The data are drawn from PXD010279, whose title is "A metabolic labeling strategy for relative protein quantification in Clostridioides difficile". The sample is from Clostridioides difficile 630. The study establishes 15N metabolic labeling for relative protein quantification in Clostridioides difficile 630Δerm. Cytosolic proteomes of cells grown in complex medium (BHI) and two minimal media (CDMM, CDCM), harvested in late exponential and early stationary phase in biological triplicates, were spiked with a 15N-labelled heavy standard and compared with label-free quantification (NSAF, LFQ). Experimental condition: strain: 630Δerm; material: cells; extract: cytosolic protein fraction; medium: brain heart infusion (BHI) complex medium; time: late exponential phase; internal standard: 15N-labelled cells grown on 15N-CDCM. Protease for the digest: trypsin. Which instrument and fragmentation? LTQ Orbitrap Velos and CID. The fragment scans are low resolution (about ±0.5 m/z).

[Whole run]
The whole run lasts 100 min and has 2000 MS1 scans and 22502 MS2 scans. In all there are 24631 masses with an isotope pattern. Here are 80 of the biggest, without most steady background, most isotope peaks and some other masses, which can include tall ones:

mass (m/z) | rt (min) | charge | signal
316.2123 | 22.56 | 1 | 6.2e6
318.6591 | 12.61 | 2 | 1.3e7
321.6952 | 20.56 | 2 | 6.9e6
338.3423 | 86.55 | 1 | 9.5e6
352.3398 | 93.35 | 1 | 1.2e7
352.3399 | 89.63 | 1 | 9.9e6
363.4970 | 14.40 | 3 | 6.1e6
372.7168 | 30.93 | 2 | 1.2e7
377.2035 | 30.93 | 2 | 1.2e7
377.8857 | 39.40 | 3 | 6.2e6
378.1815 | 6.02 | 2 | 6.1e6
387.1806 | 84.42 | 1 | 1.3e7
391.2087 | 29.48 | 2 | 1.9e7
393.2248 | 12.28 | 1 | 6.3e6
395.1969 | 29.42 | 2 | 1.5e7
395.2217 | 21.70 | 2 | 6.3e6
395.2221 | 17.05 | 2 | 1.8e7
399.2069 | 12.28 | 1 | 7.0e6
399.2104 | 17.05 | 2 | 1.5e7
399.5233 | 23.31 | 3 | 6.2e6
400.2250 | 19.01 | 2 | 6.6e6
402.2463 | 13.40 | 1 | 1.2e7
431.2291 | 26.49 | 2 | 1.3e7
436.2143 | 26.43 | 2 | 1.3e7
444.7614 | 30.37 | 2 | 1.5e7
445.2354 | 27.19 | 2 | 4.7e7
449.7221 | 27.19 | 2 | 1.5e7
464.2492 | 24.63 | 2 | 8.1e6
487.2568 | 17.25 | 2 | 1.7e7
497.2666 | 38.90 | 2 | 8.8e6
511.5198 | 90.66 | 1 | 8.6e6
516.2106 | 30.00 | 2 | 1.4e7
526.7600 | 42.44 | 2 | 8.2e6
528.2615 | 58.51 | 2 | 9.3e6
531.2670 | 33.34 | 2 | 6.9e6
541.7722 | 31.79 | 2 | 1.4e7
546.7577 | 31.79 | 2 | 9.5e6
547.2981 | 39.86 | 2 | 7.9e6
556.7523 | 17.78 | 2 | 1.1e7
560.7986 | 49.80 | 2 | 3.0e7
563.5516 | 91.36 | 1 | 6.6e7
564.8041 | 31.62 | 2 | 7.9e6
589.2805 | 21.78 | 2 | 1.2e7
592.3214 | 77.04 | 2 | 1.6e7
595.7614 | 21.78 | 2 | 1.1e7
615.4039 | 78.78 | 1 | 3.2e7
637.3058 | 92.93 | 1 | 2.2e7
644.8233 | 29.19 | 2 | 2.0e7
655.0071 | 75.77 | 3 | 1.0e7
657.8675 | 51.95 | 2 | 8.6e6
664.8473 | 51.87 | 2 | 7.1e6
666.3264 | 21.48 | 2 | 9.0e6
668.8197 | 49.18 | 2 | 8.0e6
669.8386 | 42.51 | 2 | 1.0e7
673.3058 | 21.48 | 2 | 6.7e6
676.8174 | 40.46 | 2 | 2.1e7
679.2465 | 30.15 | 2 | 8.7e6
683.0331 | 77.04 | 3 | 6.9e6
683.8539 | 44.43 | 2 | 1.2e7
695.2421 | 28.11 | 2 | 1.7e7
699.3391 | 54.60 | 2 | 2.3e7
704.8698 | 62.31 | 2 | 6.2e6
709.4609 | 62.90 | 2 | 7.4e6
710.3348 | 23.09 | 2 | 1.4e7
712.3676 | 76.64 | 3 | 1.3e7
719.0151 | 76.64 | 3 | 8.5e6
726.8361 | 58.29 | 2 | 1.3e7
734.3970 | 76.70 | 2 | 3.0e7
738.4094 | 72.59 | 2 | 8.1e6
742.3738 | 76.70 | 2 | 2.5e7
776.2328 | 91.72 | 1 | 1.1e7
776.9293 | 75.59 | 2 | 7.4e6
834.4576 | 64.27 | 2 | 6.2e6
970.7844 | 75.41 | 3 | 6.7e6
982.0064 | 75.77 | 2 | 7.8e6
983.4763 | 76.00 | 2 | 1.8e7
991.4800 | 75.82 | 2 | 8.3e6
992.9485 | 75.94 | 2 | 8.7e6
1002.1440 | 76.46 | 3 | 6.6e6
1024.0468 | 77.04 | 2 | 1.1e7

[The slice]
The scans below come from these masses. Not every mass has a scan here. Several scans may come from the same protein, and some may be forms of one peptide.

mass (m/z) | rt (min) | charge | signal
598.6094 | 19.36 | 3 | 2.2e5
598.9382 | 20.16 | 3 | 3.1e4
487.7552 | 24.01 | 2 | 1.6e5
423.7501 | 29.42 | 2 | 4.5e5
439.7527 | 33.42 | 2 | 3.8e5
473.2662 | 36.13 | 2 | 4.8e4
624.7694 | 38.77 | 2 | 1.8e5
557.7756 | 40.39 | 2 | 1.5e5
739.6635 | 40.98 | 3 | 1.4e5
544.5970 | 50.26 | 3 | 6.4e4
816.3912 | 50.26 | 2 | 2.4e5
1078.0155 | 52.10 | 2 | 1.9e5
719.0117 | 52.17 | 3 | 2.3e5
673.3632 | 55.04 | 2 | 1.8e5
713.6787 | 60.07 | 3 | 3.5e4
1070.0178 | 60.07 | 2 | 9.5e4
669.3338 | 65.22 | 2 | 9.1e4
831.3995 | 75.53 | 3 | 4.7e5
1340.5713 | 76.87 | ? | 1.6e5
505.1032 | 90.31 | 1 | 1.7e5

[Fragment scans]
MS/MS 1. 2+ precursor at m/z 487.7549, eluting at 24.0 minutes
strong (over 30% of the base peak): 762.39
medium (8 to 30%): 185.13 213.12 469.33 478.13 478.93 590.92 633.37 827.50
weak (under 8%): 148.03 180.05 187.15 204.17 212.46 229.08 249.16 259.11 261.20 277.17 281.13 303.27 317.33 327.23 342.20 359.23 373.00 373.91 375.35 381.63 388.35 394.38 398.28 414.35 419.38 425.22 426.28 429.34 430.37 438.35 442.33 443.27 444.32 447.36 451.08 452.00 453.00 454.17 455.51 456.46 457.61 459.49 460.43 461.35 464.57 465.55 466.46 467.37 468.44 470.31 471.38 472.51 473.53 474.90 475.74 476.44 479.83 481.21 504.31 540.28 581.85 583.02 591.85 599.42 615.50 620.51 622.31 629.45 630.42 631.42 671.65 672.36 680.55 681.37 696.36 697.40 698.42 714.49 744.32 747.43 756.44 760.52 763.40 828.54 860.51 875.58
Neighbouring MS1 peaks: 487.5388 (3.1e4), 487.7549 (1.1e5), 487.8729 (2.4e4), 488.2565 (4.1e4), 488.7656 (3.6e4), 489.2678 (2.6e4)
Proposed peptide: VIEEKVEE [99%]
Peak identities: a2 = 185.13; b2 = 213.12; y2 = 277.17; b3 = 342.20; y7^2 = 438.35; parent-18^2 = 478.93; y4 = 504.31; y5 = 633.37; b6-18 = 680.55; b6 = 698.42; y6-18 = 744.32; y6 = 762.39; y6 M+1 = 763.40; b7 = 827.50; b7 M+1 = 828.54; y7 = 875.58

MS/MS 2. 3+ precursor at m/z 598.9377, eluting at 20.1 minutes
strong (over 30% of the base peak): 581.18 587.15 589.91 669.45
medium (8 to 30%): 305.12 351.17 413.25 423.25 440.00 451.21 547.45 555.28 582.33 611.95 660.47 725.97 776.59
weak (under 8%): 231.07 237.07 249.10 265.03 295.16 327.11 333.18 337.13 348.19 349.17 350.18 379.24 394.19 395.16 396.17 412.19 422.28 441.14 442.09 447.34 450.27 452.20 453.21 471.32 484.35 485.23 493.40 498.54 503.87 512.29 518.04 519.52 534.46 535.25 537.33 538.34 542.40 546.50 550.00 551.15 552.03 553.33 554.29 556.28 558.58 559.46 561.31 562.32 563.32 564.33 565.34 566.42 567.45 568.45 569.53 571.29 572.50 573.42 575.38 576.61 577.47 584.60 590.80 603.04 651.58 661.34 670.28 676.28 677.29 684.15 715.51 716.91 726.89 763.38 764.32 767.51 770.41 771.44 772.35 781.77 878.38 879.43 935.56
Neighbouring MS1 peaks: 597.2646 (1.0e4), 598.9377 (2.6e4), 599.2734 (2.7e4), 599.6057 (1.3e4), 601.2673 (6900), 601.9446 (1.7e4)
Proposed peptide: ENTLDESKN[+0.9840]SDNVNSK [45%]; ENTLDESKNSDN[+0.9840]VNSK [45%]; ENTLDESKNSDNVN[+0.9840]SK [10%]
Too few site-determining ions to place the modification firmly.
Peak identities under the best match: y8^2 = 440.00; y4 = 447.34; y10^2 = 547.45; b5-18 = 555.28; y5 = 561.31; y11^2 = 611.95; y12-18^2 = 660.47; y12^2 = 669.45; y6 = 676.28; y6 M+1 = 677.29; y13^2 = 725.97; y7 = 763.38; y7 M+1 = 764.32; y14^2 = 776.59; y8 = 878.38; y8 M+1 = 879.43

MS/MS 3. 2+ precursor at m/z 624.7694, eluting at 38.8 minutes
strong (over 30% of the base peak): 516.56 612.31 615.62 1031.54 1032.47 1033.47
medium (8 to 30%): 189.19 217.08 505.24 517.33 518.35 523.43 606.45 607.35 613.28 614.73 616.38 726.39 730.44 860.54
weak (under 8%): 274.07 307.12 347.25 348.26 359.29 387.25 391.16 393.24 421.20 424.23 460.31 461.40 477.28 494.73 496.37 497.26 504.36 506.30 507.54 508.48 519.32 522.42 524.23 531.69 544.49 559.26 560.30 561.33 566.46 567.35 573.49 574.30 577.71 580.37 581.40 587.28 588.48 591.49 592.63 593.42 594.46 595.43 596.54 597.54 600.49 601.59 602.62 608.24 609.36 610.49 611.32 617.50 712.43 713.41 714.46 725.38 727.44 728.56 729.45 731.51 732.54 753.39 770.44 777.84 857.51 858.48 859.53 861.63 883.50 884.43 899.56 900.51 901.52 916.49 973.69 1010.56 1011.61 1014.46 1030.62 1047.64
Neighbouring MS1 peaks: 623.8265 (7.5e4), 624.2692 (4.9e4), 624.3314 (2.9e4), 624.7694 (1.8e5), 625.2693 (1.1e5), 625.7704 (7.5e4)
Proposed peptide: unassigned

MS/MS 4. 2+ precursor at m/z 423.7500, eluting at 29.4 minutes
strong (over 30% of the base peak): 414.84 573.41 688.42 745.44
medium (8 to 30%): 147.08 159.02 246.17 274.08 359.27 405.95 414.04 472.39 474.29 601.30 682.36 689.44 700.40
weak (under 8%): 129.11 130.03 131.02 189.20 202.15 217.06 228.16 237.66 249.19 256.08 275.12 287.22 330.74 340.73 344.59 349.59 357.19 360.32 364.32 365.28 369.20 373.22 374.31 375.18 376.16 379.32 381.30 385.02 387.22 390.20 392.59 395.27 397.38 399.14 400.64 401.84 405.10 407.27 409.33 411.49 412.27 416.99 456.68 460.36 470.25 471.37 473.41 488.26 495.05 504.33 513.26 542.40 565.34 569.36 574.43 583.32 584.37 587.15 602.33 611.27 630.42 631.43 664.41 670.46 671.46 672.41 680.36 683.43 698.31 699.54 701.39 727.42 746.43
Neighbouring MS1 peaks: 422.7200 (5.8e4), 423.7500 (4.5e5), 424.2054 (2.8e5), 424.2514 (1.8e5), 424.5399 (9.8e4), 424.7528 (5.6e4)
Proposed peptide: TGDTILVK [99%]
Peak identities: y1-17 = 130.03; a2 = 131.02; y1 = 147.08; b2 = 159.02; y2 = 246.17; b3-18 = 256.08; b3 = 274.08; b4-18 = 357.19; y3 = 359.27; y3 M+1 = 360.32; b4 = 375.18; parent-18^2 = 414.84; b5-18 = 470.25; b5-18 M+1 = 471.37; y4 = 472.39; y4 M+1 = 473.41; b5 = 488.26; y5 = 573.41; y5 M+1 = 574.43; b6-18 = 583.32; b6-18 M+1 = 584.37; b6 = 601.30; b6 M+1 = 602.33; y6-18 = 670.46; y6-18 M+1 = 671.46; a7 = 672.41; b7-18 = 682.36; b7-18 M+1 = 683.43; y6 = 688.42; y6 M+1 = 689.44; b7 = 700.40; b7 M+1 = 701.39; y7-18 = 727.42; y7 = 745.44; y7 M+1 = 746.43

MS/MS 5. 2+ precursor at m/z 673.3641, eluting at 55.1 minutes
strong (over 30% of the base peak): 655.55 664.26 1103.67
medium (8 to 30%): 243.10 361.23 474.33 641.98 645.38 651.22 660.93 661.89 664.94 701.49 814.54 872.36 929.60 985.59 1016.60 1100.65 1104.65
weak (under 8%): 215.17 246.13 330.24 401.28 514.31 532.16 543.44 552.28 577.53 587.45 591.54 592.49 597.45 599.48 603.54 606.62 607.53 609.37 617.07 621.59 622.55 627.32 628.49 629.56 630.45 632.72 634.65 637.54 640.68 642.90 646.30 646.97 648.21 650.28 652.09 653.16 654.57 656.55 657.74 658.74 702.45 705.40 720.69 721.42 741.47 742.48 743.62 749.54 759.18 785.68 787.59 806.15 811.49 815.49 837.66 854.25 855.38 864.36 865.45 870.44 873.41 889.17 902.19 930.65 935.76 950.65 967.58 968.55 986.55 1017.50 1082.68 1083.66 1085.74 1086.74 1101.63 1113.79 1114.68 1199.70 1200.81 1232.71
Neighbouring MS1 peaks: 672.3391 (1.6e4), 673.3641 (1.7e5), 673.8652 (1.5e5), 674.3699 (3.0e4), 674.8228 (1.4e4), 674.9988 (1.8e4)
Proposed peptide: LESSDINLIDVK [99%]
Peak identities: a2 = 215.17; b2 = 243.10; y2 = 246.13; b3 = 330.24; y3 = 361.23; y4 = 474.33; b5-18 = 514.31; b5 = 532.16; y5 = 587.45; b6-18 = 627.32; b6 = 645.38; b6 M+1 = 646.30; parent-18^2 = 664.26; y6 = 701.49; y6 M+1 = 702.45; b7-18 = 741.47; y7 = 814.54; y7 M+1 = 815.49; b8 = 872.36; b8 M+1 = 873.41; y8 = 929.60; y8 M+1 = 930.65; b9-18 = 967.58; b9 = 985.59; b9 M+1 = 986.55; y9 = 1016.60; y9 M+1 = 1017.50; b10 = 1100.65; b10 M+1 = 1101.63; y10 = 1103.67; y10 M+1 = 1104.65; b11 = 1199.70; b11 M+1 = 1200.81; y11 = 1232.71

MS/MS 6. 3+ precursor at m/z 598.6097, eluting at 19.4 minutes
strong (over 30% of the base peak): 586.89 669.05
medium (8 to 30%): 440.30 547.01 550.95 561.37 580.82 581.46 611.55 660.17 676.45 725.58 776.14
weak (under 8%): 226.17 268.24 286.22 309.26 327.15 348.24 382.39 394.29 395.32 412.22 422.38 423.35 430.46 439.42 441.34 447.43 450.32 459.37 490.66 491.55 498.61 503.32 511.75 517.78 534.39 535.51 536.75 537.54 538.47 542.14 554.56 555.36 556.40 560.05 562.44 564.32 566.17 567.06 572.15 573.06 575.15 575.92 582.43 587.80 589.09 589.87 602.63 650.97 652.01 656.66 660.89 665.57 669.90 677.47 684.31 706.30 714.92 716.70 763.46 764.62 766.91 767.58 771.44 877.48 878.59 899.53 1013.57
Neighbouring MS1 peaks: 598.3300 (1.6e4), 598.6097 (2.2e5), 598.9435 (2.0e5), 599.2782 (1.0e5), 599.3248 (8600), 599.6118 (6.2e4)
Proposed peptide: ENTLDESKNSDNVNSK [99%]
Peak identities: b3-18 = 327.15; y3 = 348.24; y8^2 = 439.42; b4-18 = 440.30; b4-18 M+1 = 441.34; y9^2 = 503.32; y10^2 = 547.01; b10-18^2 = 550.95; b5-18 = 555.36; b5-18 M+1 = 556.40; y5 = 561.37; y5 M+1 = 562.44; y11^2 = 611.55; y12-18^2 = 660.17; y12^2 = 669.05; y6 = 676.45; y6 M+1 = 677.47; b6-18 = 684.31; b13-18^2 = 714.92; y13^2 = 725.58; y7 = 763.46; y7 M+1 = 764.62; y14^2 = 776.14; y8 = 877.48; y8 M+1 = 878.59; b9-18 = 1013.57

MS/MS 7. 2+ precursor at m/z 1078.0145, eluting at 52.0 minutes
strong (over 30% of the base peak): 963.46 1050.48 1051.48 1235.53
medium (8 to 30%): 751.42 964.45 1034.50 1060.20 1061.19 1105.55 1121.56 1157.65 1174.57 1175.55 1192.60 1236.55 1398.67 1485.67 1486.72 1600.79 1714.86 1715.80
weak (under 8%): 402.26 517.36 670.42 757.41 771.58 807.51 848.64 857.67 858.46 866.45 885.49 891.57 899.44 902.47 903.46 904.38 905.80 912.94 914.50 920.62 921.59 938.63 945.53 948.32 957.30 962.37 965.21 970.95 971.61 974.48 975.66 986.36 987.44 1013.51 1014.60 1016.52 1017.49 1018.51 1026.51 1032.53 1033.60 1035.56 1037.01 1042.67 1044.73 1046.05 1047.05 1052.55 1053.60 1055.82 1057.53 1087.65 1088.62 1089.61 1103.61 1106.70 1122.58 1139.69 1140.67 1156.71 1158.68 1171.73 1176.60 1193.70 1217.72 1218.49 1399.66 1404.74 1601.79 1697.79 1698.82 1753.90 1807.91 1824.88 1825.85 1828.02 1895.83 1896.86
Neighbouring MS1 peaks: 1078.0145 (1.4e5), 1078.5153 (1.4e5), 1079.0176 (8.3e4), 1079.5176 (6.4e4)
Proposed peptide: LTIINDSYNASPDSM[+15.9949]DAALK [99%]
Peak identities: y4 = 402.26; y5 = 517.36; b6 = 670.42; y7 = 751.42; b7 = 757.41; y8 = 866.45; b8-18 = 902.47; y17^2 = 914.50; b8 = 920.62; y9-18 = 945.53; y9 = 963.46; y9 M+1 = 964.45; y18^2 = 970.95; b9-18 = 1016.52; b9-17 = 1017.49; b9-17 M+1 = 1018.51; y10-18 = 1032.53; y10-18 M+1 = 1033.60; b9 = 1034.50; b9 M+1 = 1035.56; y10 = 1050.48; y10 M+1 = 1051.48; b10-18 = 1087.65; y11-18 = 1103.61; b10 = 1105.55; b10 M+1 = 1106.70; y11 = 1121.56; y11 M+1 = 1122.58; b11-18 = 1174.57; b11 = 1192.60; b11 M+1 = 1193.70; y12-17 = 1218.49; y12 = 1235.53; y12 M+1 = 1236.55; y13 = 1398.67; y13 M+1 = 1399.66; b13 = 1404.74; y14 = 1485.67; y14 M+1 = 1486.72; y15 = 1600.79; y15 M+1 = 1601.79; y16-17 = 1697.79; y16-17 M+1 = 1698.82; y16 = 1714.86; y16 M+1 = 1715.80; b16 = 1753.90; b17 = 1824.88; b17 M+1 = 1825.85; b18 = 1895.83; b18 M+1 = 1896.86

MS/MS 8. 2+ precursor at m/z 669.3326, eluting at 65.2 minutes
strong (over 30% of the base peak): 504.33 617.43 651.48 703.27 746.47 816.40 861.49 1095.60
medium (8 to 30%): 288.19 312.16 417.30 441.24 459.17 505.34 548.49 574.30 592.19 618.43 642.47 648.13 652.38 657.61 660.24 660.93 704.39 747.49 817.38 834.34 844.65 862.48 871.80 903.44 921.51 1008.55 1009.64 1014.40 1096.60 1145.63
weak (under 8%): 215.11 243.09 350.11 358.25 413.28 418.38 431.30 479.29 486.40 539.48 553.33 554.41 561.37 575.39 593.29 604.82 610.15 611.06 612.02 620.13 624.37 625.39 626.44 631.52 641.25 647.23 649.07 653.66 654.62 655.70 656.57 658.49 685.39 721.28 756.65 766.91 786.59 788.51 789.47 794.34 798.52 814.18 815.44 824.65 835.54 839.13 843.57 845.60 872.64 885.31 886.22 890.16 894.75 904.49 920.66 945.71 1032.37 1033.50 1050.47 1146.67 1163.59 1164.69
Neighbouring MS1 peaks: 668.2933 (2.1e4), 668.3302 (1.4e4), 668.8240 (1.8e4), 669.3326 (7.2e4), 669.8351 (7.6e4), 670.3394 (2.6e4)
Proposed peptide: ELSFDEISEIR [99%]
Peak identities: a2 = 215.11; b2 = 243.09; y2 = 288.19; b3-18 = 312.16; y3 = 417.30; y3 M+1 = 418.38; y7^2 = 431.30; b4-18 = 459.17; y4-18 = 486.40; y4 = 504.33; y4 M+1 = 505.34; y9^2 = 548.49; b5-18 = 574.30; b5-18 M+1 = 575.39; b5 = 592.19; b5 M+1 = 593.29; y5 = 617.43; y5 M+1 = 618.43; parent-18^2 = 660.24; b6-18 = 703.27; b6-18 M+1 = 704.39; b6 = 721.28; y6 = 746.47; y6 M+1 = 747.49; b7-18 = 816.40; b7-18 M+1 = 817.38; b7 = 834.34; b7 M+1 = 835.54; y7 = 861.49; y7 M+1 = 862.48; b8-18 = 903.44; b8-18 M+1 = 904.49; b8 = 921.51; y8 = 1008.55; y8 M+1 = 1009.64; b9 = 1050.47; y9 = 1095.60; y9 M+1 = 1096.60; b10-18 = 1145.63; b10-18 M+1 = 1146.67; b10 = 1163.59; b10 M+1 = 1164.69

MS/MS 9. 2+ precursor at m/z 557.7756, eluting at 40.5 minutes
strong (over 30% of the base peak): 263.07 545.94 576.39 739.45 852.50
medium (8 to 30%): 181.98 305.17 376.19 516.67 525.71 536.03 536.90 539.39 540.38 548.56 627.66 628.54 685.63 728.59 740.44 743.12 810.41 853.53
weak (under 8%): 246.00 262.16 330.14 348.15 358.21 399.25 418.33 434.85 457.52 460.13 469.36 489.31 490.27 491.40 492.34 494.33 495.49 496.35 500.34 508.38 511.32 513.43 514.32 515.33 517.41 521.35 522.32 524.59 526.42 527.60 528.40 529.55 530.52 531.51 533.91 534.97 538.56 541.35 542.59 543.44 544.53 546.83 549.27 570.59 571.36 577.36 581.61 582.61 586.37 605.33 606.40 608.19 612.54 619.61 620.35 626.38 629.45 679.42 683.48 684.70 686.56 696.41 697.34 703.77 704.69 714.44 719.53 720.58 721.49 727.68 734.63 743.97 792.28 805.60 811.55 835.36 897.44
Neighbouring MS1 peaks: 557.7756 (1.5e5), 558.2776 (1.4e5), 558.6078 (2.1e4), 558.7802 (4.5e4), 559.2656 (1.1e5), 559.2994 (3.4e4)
Proposed peptide: DM[+15.9949]IYSAISAK [99%]
Peak identities: b2 = 263.07; y3 = 305.17; a3 = 348.15; b3-18 = 358.21; b3 = 376.19; y4 = 418.33; y5 = 489.31; a4 = 511.32; b4 = 539.39; y6 = 576.39; y6 M+1 = 577.36; b5 = 626.38; b6 = 697.34; y7 = 739.45; y7 M+1 = 740.44; b7 = 810.41; b7 M+1 = 811.55; y8 = 852.50; y8 M+1 = 853.53; b8 = 897.44

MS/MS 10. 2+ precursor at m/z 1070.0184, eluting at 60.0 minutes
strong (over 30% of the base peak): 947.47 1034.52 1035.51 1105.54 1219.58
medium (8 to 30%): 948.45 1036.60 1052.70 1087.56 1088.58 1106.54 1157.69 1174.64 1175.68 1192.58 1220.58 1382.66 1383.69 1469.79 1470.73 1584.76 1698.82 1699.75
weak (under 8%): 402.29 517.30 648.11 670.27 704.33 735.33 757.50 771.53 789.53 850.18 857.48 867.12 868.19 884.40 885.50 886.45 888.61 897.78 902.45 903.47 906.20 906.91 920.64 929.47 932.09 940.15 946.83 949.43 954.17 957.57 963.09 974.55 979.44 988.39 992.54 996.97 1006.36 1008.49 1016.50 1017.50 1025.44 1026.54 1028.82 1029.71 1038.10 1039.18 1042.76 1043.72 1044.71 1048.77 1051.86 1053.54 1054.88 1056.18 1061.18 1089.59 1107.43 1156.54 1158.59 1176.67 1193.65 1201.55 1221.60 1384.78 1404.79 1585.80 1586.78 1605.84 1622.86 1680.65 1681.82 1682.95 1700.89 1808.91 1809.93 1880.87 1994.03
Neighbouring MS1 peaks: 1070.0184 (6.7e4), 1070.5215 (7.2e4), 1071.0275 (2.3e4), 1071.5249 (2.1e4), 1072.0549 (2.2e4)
Compared with scan 7, the neutral mass is about 15.99 Da lighter. Recurring here: that scan's b6, b7, b8, b11, b13, y4 and y5. Shifted by that mass: scan 7's b17 to 1808.91, y9 to 947.47, y11 to 1105.54, y12 to 1219.58, y13 to 1382.66.
Proposed peptide: LTIINDSYNASPDSMDAALK [99%]
Peak identities: y4 = 402.29; y5 = 517.30; b6 = 670.27; b7 = 757.50; b8-18 = 902.45; b8 = 920.64; y9-18 = 929.47; y9 = 947.47; y9 M+1 = 948.45; y18^2 = 963.09; y10 or b9 = 1034.52; b10-18 or y11-18 = 1087.56; b10-17 = 1088.58; b10-17 M+1 = 1089.59; y11 = 1105.54; y11 M+1 = 1106.54; b11-18 = 1174.64; b11-18 M+1 = 1175.68; b11 = 1192.58; b11 M+1 = 1193.65; y12-18 = 1201.55; y12 = 1219.58; y12 M+1 = 1220.58; y13 = 1382.66; y13 M+1 = 1383.69; b13 = 1404.79; y14 = 1469.79; y14 M+1 = 1470.73; y15 = 1584.76; y15 M+1 = 1585.80; b15 = 1622.86; y16-18 = 1680.65; y16-18 M+1 = 1681.82; y16 = 1698.82; y16 M+1 = 1699.75; b17 = 1808.91; b17 M+1 = 1809.93

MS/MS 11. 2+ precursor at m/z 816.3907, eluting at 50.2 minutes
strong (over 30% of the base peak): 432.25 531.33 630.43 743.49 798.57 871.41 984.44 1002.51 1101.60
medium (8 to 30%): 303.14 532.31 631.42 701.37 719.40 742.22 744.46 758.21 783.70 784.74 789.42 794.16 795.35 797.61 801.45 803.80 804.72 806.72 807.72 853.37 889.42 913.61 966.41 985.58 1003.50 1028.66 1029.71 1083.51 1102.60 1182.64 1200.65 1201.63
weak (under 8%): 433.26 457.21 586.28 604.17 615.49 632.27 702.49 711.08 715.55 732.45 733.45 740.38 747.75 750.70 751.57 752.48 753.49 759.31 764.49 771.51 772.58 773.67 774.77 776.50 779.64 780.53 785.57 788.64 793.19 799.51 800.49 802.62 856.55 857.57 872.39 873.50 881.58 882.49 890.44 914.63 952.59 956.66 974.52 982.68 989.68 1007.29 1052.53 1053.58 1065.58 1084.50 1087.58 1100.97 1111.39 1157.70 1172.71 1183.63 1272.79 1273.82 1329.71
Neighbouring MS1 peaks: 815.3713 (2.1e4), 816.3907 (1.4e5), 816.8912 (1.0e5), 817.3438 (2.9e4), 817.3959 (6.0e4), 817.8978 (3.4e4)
Proposed peptide: ETEDEDGLIVVEQR [99%]
Peak identities: y2 = 303.14; y3 = 432.25; y3 M+1 = 433.26; b4-18 = 457.21; y4 = 531.33; y4 M+1 = 532.31; b5-18 = 586.28; y5 = 630.43; y5 M+1 = 631.42; b6-18 or y12^2 = 701.37; b6 = 719.40; y6 = 743.49; y6 M+1 = 744.46; b7-18 = 758.21; b7-18 M+1 = 759.31; y7 = 856.55; y7 M+1 = 857.57; b8-18 = 871.41; b8-18 M+1 = 872.39; b8 = 889.42; b8 M+1 = 890.44; y8 = 913.61; y8 M+1 = 914.63; a9 = 974.52; b9-18 = 984.44; b9-18 M+1 = 985.58; b9 = 1002.51; b9 M+1 = 1003.50; y9 = 1028.66; y9 M+1 = 1029.71; b10-18 = 1083.51; b10-18 M+1 = 1084.50; b10 = 1101.60; b10 M+1 = 1102.60; y10 = 1157.70; b11-18 = 1182.64; b11-18 M+1 = 1183.63; b11 = 1200.65; b11 M+1 = 1201.63; y11 = 1272.79; y11 M+1 = 1273.82; b12 = 1329.71

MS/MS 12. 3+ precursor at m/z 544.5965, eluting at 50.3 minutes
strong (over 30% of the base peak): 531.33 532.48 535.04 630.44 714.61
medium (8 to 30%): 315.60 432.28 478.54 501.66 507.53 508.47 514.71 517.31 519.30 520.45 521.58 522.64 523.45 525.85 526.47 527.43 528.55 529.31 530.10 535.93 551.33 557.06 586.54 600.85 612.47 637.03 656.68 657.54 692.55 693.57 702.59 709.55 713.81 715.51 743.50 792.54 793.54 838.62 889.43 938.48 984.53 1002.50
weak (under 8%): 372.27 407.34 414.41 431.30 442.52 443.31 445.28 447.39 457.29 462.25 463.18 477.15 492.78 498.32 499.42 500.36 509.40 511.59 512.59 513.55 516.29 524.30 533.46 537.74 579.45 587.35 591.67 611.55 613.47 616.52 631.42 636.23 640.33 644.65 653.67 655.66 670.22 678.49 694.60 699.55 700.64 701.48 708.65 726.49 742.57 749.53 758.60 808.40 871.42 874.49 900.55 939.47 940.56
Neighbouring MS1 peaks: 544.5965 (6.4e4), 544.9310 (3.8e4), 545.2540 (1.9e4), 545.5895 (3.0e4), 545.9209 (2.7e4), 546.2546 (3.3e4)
Same neutral mass as scan 11, at another charge and at about the same time. Shared peaks include scan 11's b8, b9, y3, y4, y5 and y6.
Proposed peptide: ETEDEDGLIVVEQR [99%]
Peak identities: y3 = 432.28; y4 = 531.33; b10^2 = 551.33; y10^2 = 579.45; b11^2 = 600.85; y5 = 630.44; y5 M+1 = 631.42; y11^2 = 637.03; y6-17 = 726.49; y6 = 743.50; b8-18 = 871.42; b8 = 889.43; b9 = 1002.50

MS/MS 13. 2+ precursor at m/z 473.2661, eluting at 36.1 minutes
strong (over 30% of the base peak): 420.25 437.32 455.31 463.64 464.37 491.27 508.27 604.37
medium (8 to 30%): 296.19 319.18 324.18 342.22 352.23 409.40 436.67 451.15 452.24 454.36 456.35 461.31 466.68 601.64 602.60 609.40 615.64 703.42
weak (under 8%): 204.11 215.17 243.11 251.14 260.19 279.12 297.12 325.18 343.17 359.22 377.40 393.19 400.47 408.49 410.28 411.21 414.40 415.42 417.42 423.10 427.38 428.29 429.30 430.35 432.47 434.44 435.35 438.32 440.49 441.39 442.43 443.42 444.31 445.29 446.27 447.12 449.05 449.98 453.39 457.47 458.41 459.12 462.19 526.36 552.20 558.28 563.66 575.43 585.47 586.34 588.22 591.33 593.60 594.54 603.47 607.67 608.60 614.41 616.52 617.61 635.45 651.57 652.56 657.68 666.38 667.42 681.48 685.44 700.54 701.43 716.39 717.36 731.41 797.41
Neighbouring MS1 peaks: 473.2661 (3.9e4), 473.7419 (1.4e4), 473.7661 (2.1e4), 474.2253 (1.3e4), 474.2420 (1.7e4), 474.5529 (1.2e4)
Proposed peptide: ELVLATN[+0.9840]GK [99%]
Peak identities: y2 = 204.11; a2 = 215.17; b2 = 243.11; y3 = 319.18; b3-18 = 324.18; b3 = 342.22; y7^2 = 352.23; y4 = 420.25; b4-18 = 437.32; b4-18 M+1 = 438.32; b4 = 455.31; b4 M+1 = 456.35; parent-18^2 = 464.37; y5 = 491.27; b5-18 = 508.27; b5 = 526.36; y6 = 604.37; b6-18 = 609.40; y7-18 = 685.44; y7 = 703.42

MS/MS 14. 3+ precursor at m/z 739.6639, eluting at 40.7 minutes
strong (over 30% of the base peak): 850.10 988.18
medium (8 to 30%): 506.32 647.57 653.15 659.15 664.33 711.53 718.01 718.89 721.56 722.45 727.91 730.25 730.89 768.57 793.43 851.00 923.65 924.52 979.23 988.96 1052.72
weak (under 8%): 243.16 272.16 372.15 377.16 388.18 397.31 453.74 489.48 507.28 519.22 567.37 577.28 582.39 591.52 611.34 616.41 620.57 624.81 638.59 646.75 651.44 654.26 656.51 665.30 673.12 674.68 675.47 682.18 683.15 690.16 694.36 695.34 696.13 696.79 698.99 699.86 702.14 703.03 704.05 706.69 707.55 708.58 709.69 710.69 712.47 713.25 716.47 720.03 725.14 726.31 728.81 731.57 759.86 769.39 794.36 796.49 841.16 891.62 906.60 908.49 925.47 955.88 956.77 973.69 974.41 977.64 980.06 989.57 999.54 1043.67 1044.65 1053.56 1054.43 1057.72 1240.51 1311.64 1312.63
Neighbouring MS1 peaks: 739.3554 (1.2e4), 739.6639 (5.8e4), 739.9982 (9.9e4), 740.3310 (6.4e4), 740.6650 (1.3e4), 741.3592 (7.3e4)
Proposed peptide: IEEM[+15.9949]YNEEGEAIESAPHPR [99%]
Peak identities: b2 = 243.16; y2 = 272.16; y4 = 506.32; y4 M+1 = 507.28; b4 = 519.22; y5 = 577.28; y11^2 = 582.39; y17-18^3 = 653.15; y17^3 = 659.15; y6 = 664.33; y6 M+1 = 665.30; b5 = 682.18; b5 M+1 = 683.15; y13^2 = 711.53; y14^2 or b13-18^2 = 768.57; y7 = 793.43; y7 M+1 = 794.36; y15^2 = 850.10; y8 = 906.60; y16^2 = 923.65; y17-18^2 = 979.23; y17^2 = 988.18; y18^2 = 1052.72; b10 = 1240.51; b11 = 1311.64; b11 M+1 = 1312.63

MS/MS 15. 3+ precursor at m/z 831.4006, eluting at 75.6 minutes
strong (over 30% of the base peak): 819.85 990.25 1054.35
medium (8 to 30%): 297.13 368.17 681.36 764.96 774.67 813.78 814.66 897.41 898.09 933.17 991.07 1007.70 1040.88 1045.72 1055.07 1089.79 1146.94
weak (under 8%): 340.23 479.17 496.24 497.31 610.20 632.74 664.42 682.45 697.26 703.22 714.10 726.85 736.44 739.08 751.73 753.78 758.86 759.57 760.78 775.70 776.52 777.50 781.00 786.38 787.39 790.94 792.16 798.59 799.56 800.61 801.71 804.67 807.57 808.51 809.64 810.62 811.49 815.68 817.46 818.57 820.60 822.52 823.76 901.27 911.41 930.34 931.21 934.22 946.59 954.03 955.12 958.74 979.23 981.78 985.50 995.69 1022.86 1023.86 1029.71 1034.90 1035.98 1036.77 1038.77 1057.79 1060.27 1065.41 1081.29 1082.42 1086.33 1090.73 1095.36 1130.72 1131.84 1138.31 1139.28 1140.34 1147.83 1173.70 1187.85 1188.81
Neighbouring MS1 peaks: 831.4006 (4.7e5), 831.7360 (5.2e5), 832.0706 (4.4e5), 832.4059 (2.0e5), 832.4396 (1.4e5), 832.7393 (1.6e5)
Proposed peptide: EANAQNAFVAIVGENLDGHTFM[+15.9949]K [98%]
Peak identities: b3-18 = 297.13; b4-18 = 368.17; b7-18 = 681.36; y6 = 736.44; b15^2 or y21^3 = 764.96; y14^2 = 774.67; y16^2 = 897.41; y17^2 = 933.17; y18^2 = 990.25; y19^2 = 1054.35; y20^2 = 1089.79; y21^2 = 1146.94

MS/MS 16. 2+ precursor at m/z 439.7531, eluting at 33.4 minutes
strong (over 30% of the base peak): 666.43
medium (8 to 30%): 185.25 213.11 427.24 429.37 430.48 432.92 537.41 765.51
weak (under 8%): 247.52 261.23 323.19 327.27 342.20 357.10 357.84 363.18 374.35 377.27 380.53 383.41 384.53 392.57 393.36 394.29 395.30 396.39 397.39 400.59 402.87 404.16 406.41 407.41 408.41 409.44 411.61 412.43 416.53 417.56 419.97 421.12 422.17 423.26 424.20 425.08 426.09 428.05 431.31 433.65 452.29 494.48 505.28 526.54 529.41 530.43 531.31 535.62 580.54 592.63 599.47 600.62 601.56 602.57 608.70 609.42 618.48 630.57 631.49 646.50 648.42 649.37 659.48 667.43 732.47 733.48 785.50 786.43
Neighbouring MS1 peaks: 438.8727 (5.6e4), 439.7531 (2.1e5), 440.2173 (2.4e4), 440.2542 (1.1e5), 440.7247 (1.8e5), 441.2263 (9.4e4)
Proposed peptide: IVEYLNK [99%]
Peak identities: a2 = 185.25; b2 = 213.11; b3 = 342.20; y3 = 374.35; y4 = 537.41; y5 = 666.43; y5 M+1 = 667.43; y6 = 765.51

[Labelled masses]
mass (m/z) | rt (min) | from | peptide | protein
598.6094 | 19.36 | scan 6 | ENTLDESKNSDNVNSK | prsA
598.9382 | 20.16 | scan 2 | ENTLDESKN[+0.9840]SDNVNSK (site uncertain) | prsA
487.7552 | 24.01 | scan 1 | VIEEKVEE | Peptidase, U32 family (Q18B88)
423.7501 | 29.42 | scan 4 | TGDTILVK | murF
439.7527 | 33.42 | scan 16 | IVEYLNK | murF
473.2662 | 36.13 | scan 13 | ELVLATN[+0.9840]GK | murF
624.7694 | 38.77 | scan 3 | unknown | -
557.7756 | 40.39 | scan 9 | DM[+15.9949]IYSAISAK | murF
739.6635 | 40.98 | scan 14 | IEEM[+15.9949]YNEEGEAIESAPHPR | Peptidase, U32 family (Q18B88)
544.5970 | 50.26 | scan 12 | ETEDEDGLIVVEQR | Peptidase, U32 family (Q18B88)
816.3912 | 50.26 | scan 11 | ETEDEDGLIVVEQR | Peptidase, U32 family (Q18B88)
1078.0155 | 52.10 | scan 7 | LTIINDSYNASPDSM[+15.9949]DAALK | murF
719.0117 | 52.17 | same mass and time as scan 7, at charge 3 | LTIINDSYNASPDSM[+15.9949]DAALK | murF
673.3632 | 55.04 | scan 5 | LESSDINLIDVK | murF
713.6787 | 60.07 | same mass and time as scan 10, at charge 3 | LTIINDSYNASPDSMDAALK | murF
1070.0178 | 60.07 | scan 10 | LTIINDSYNASPDSMDAALK | murF
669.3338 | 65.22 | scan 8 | ELSFDEISEIR | Peptidase, U32 family (Q18B88)
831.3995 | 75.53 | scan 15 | EANAQNAFVAIVGENLDGHTFM[+15.9949]K | murF
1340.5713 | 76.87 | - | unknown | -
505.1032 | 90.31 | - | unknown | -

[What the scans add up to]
- Scans 1, 8, 11, 12 and 14: 4 peptides of Peptidase, U32 family (CD630_12280, Q18B88). These scans cover residues 145-155, 334-347, 370-388 and 408-415 of its 415 residues.
- Scans 4, 5, 7, 9, 10, 13, 15 and 16: 7 peptides of UDP-N-acetylmuramoyl-tripeptide--D-alanyl-D-alanine ligase (murF, Q182Y9). These scans cover residues 8-16, 35-57, 77-88, 123-132, 331-350, 434-441 and 451-457 of its 457 residues.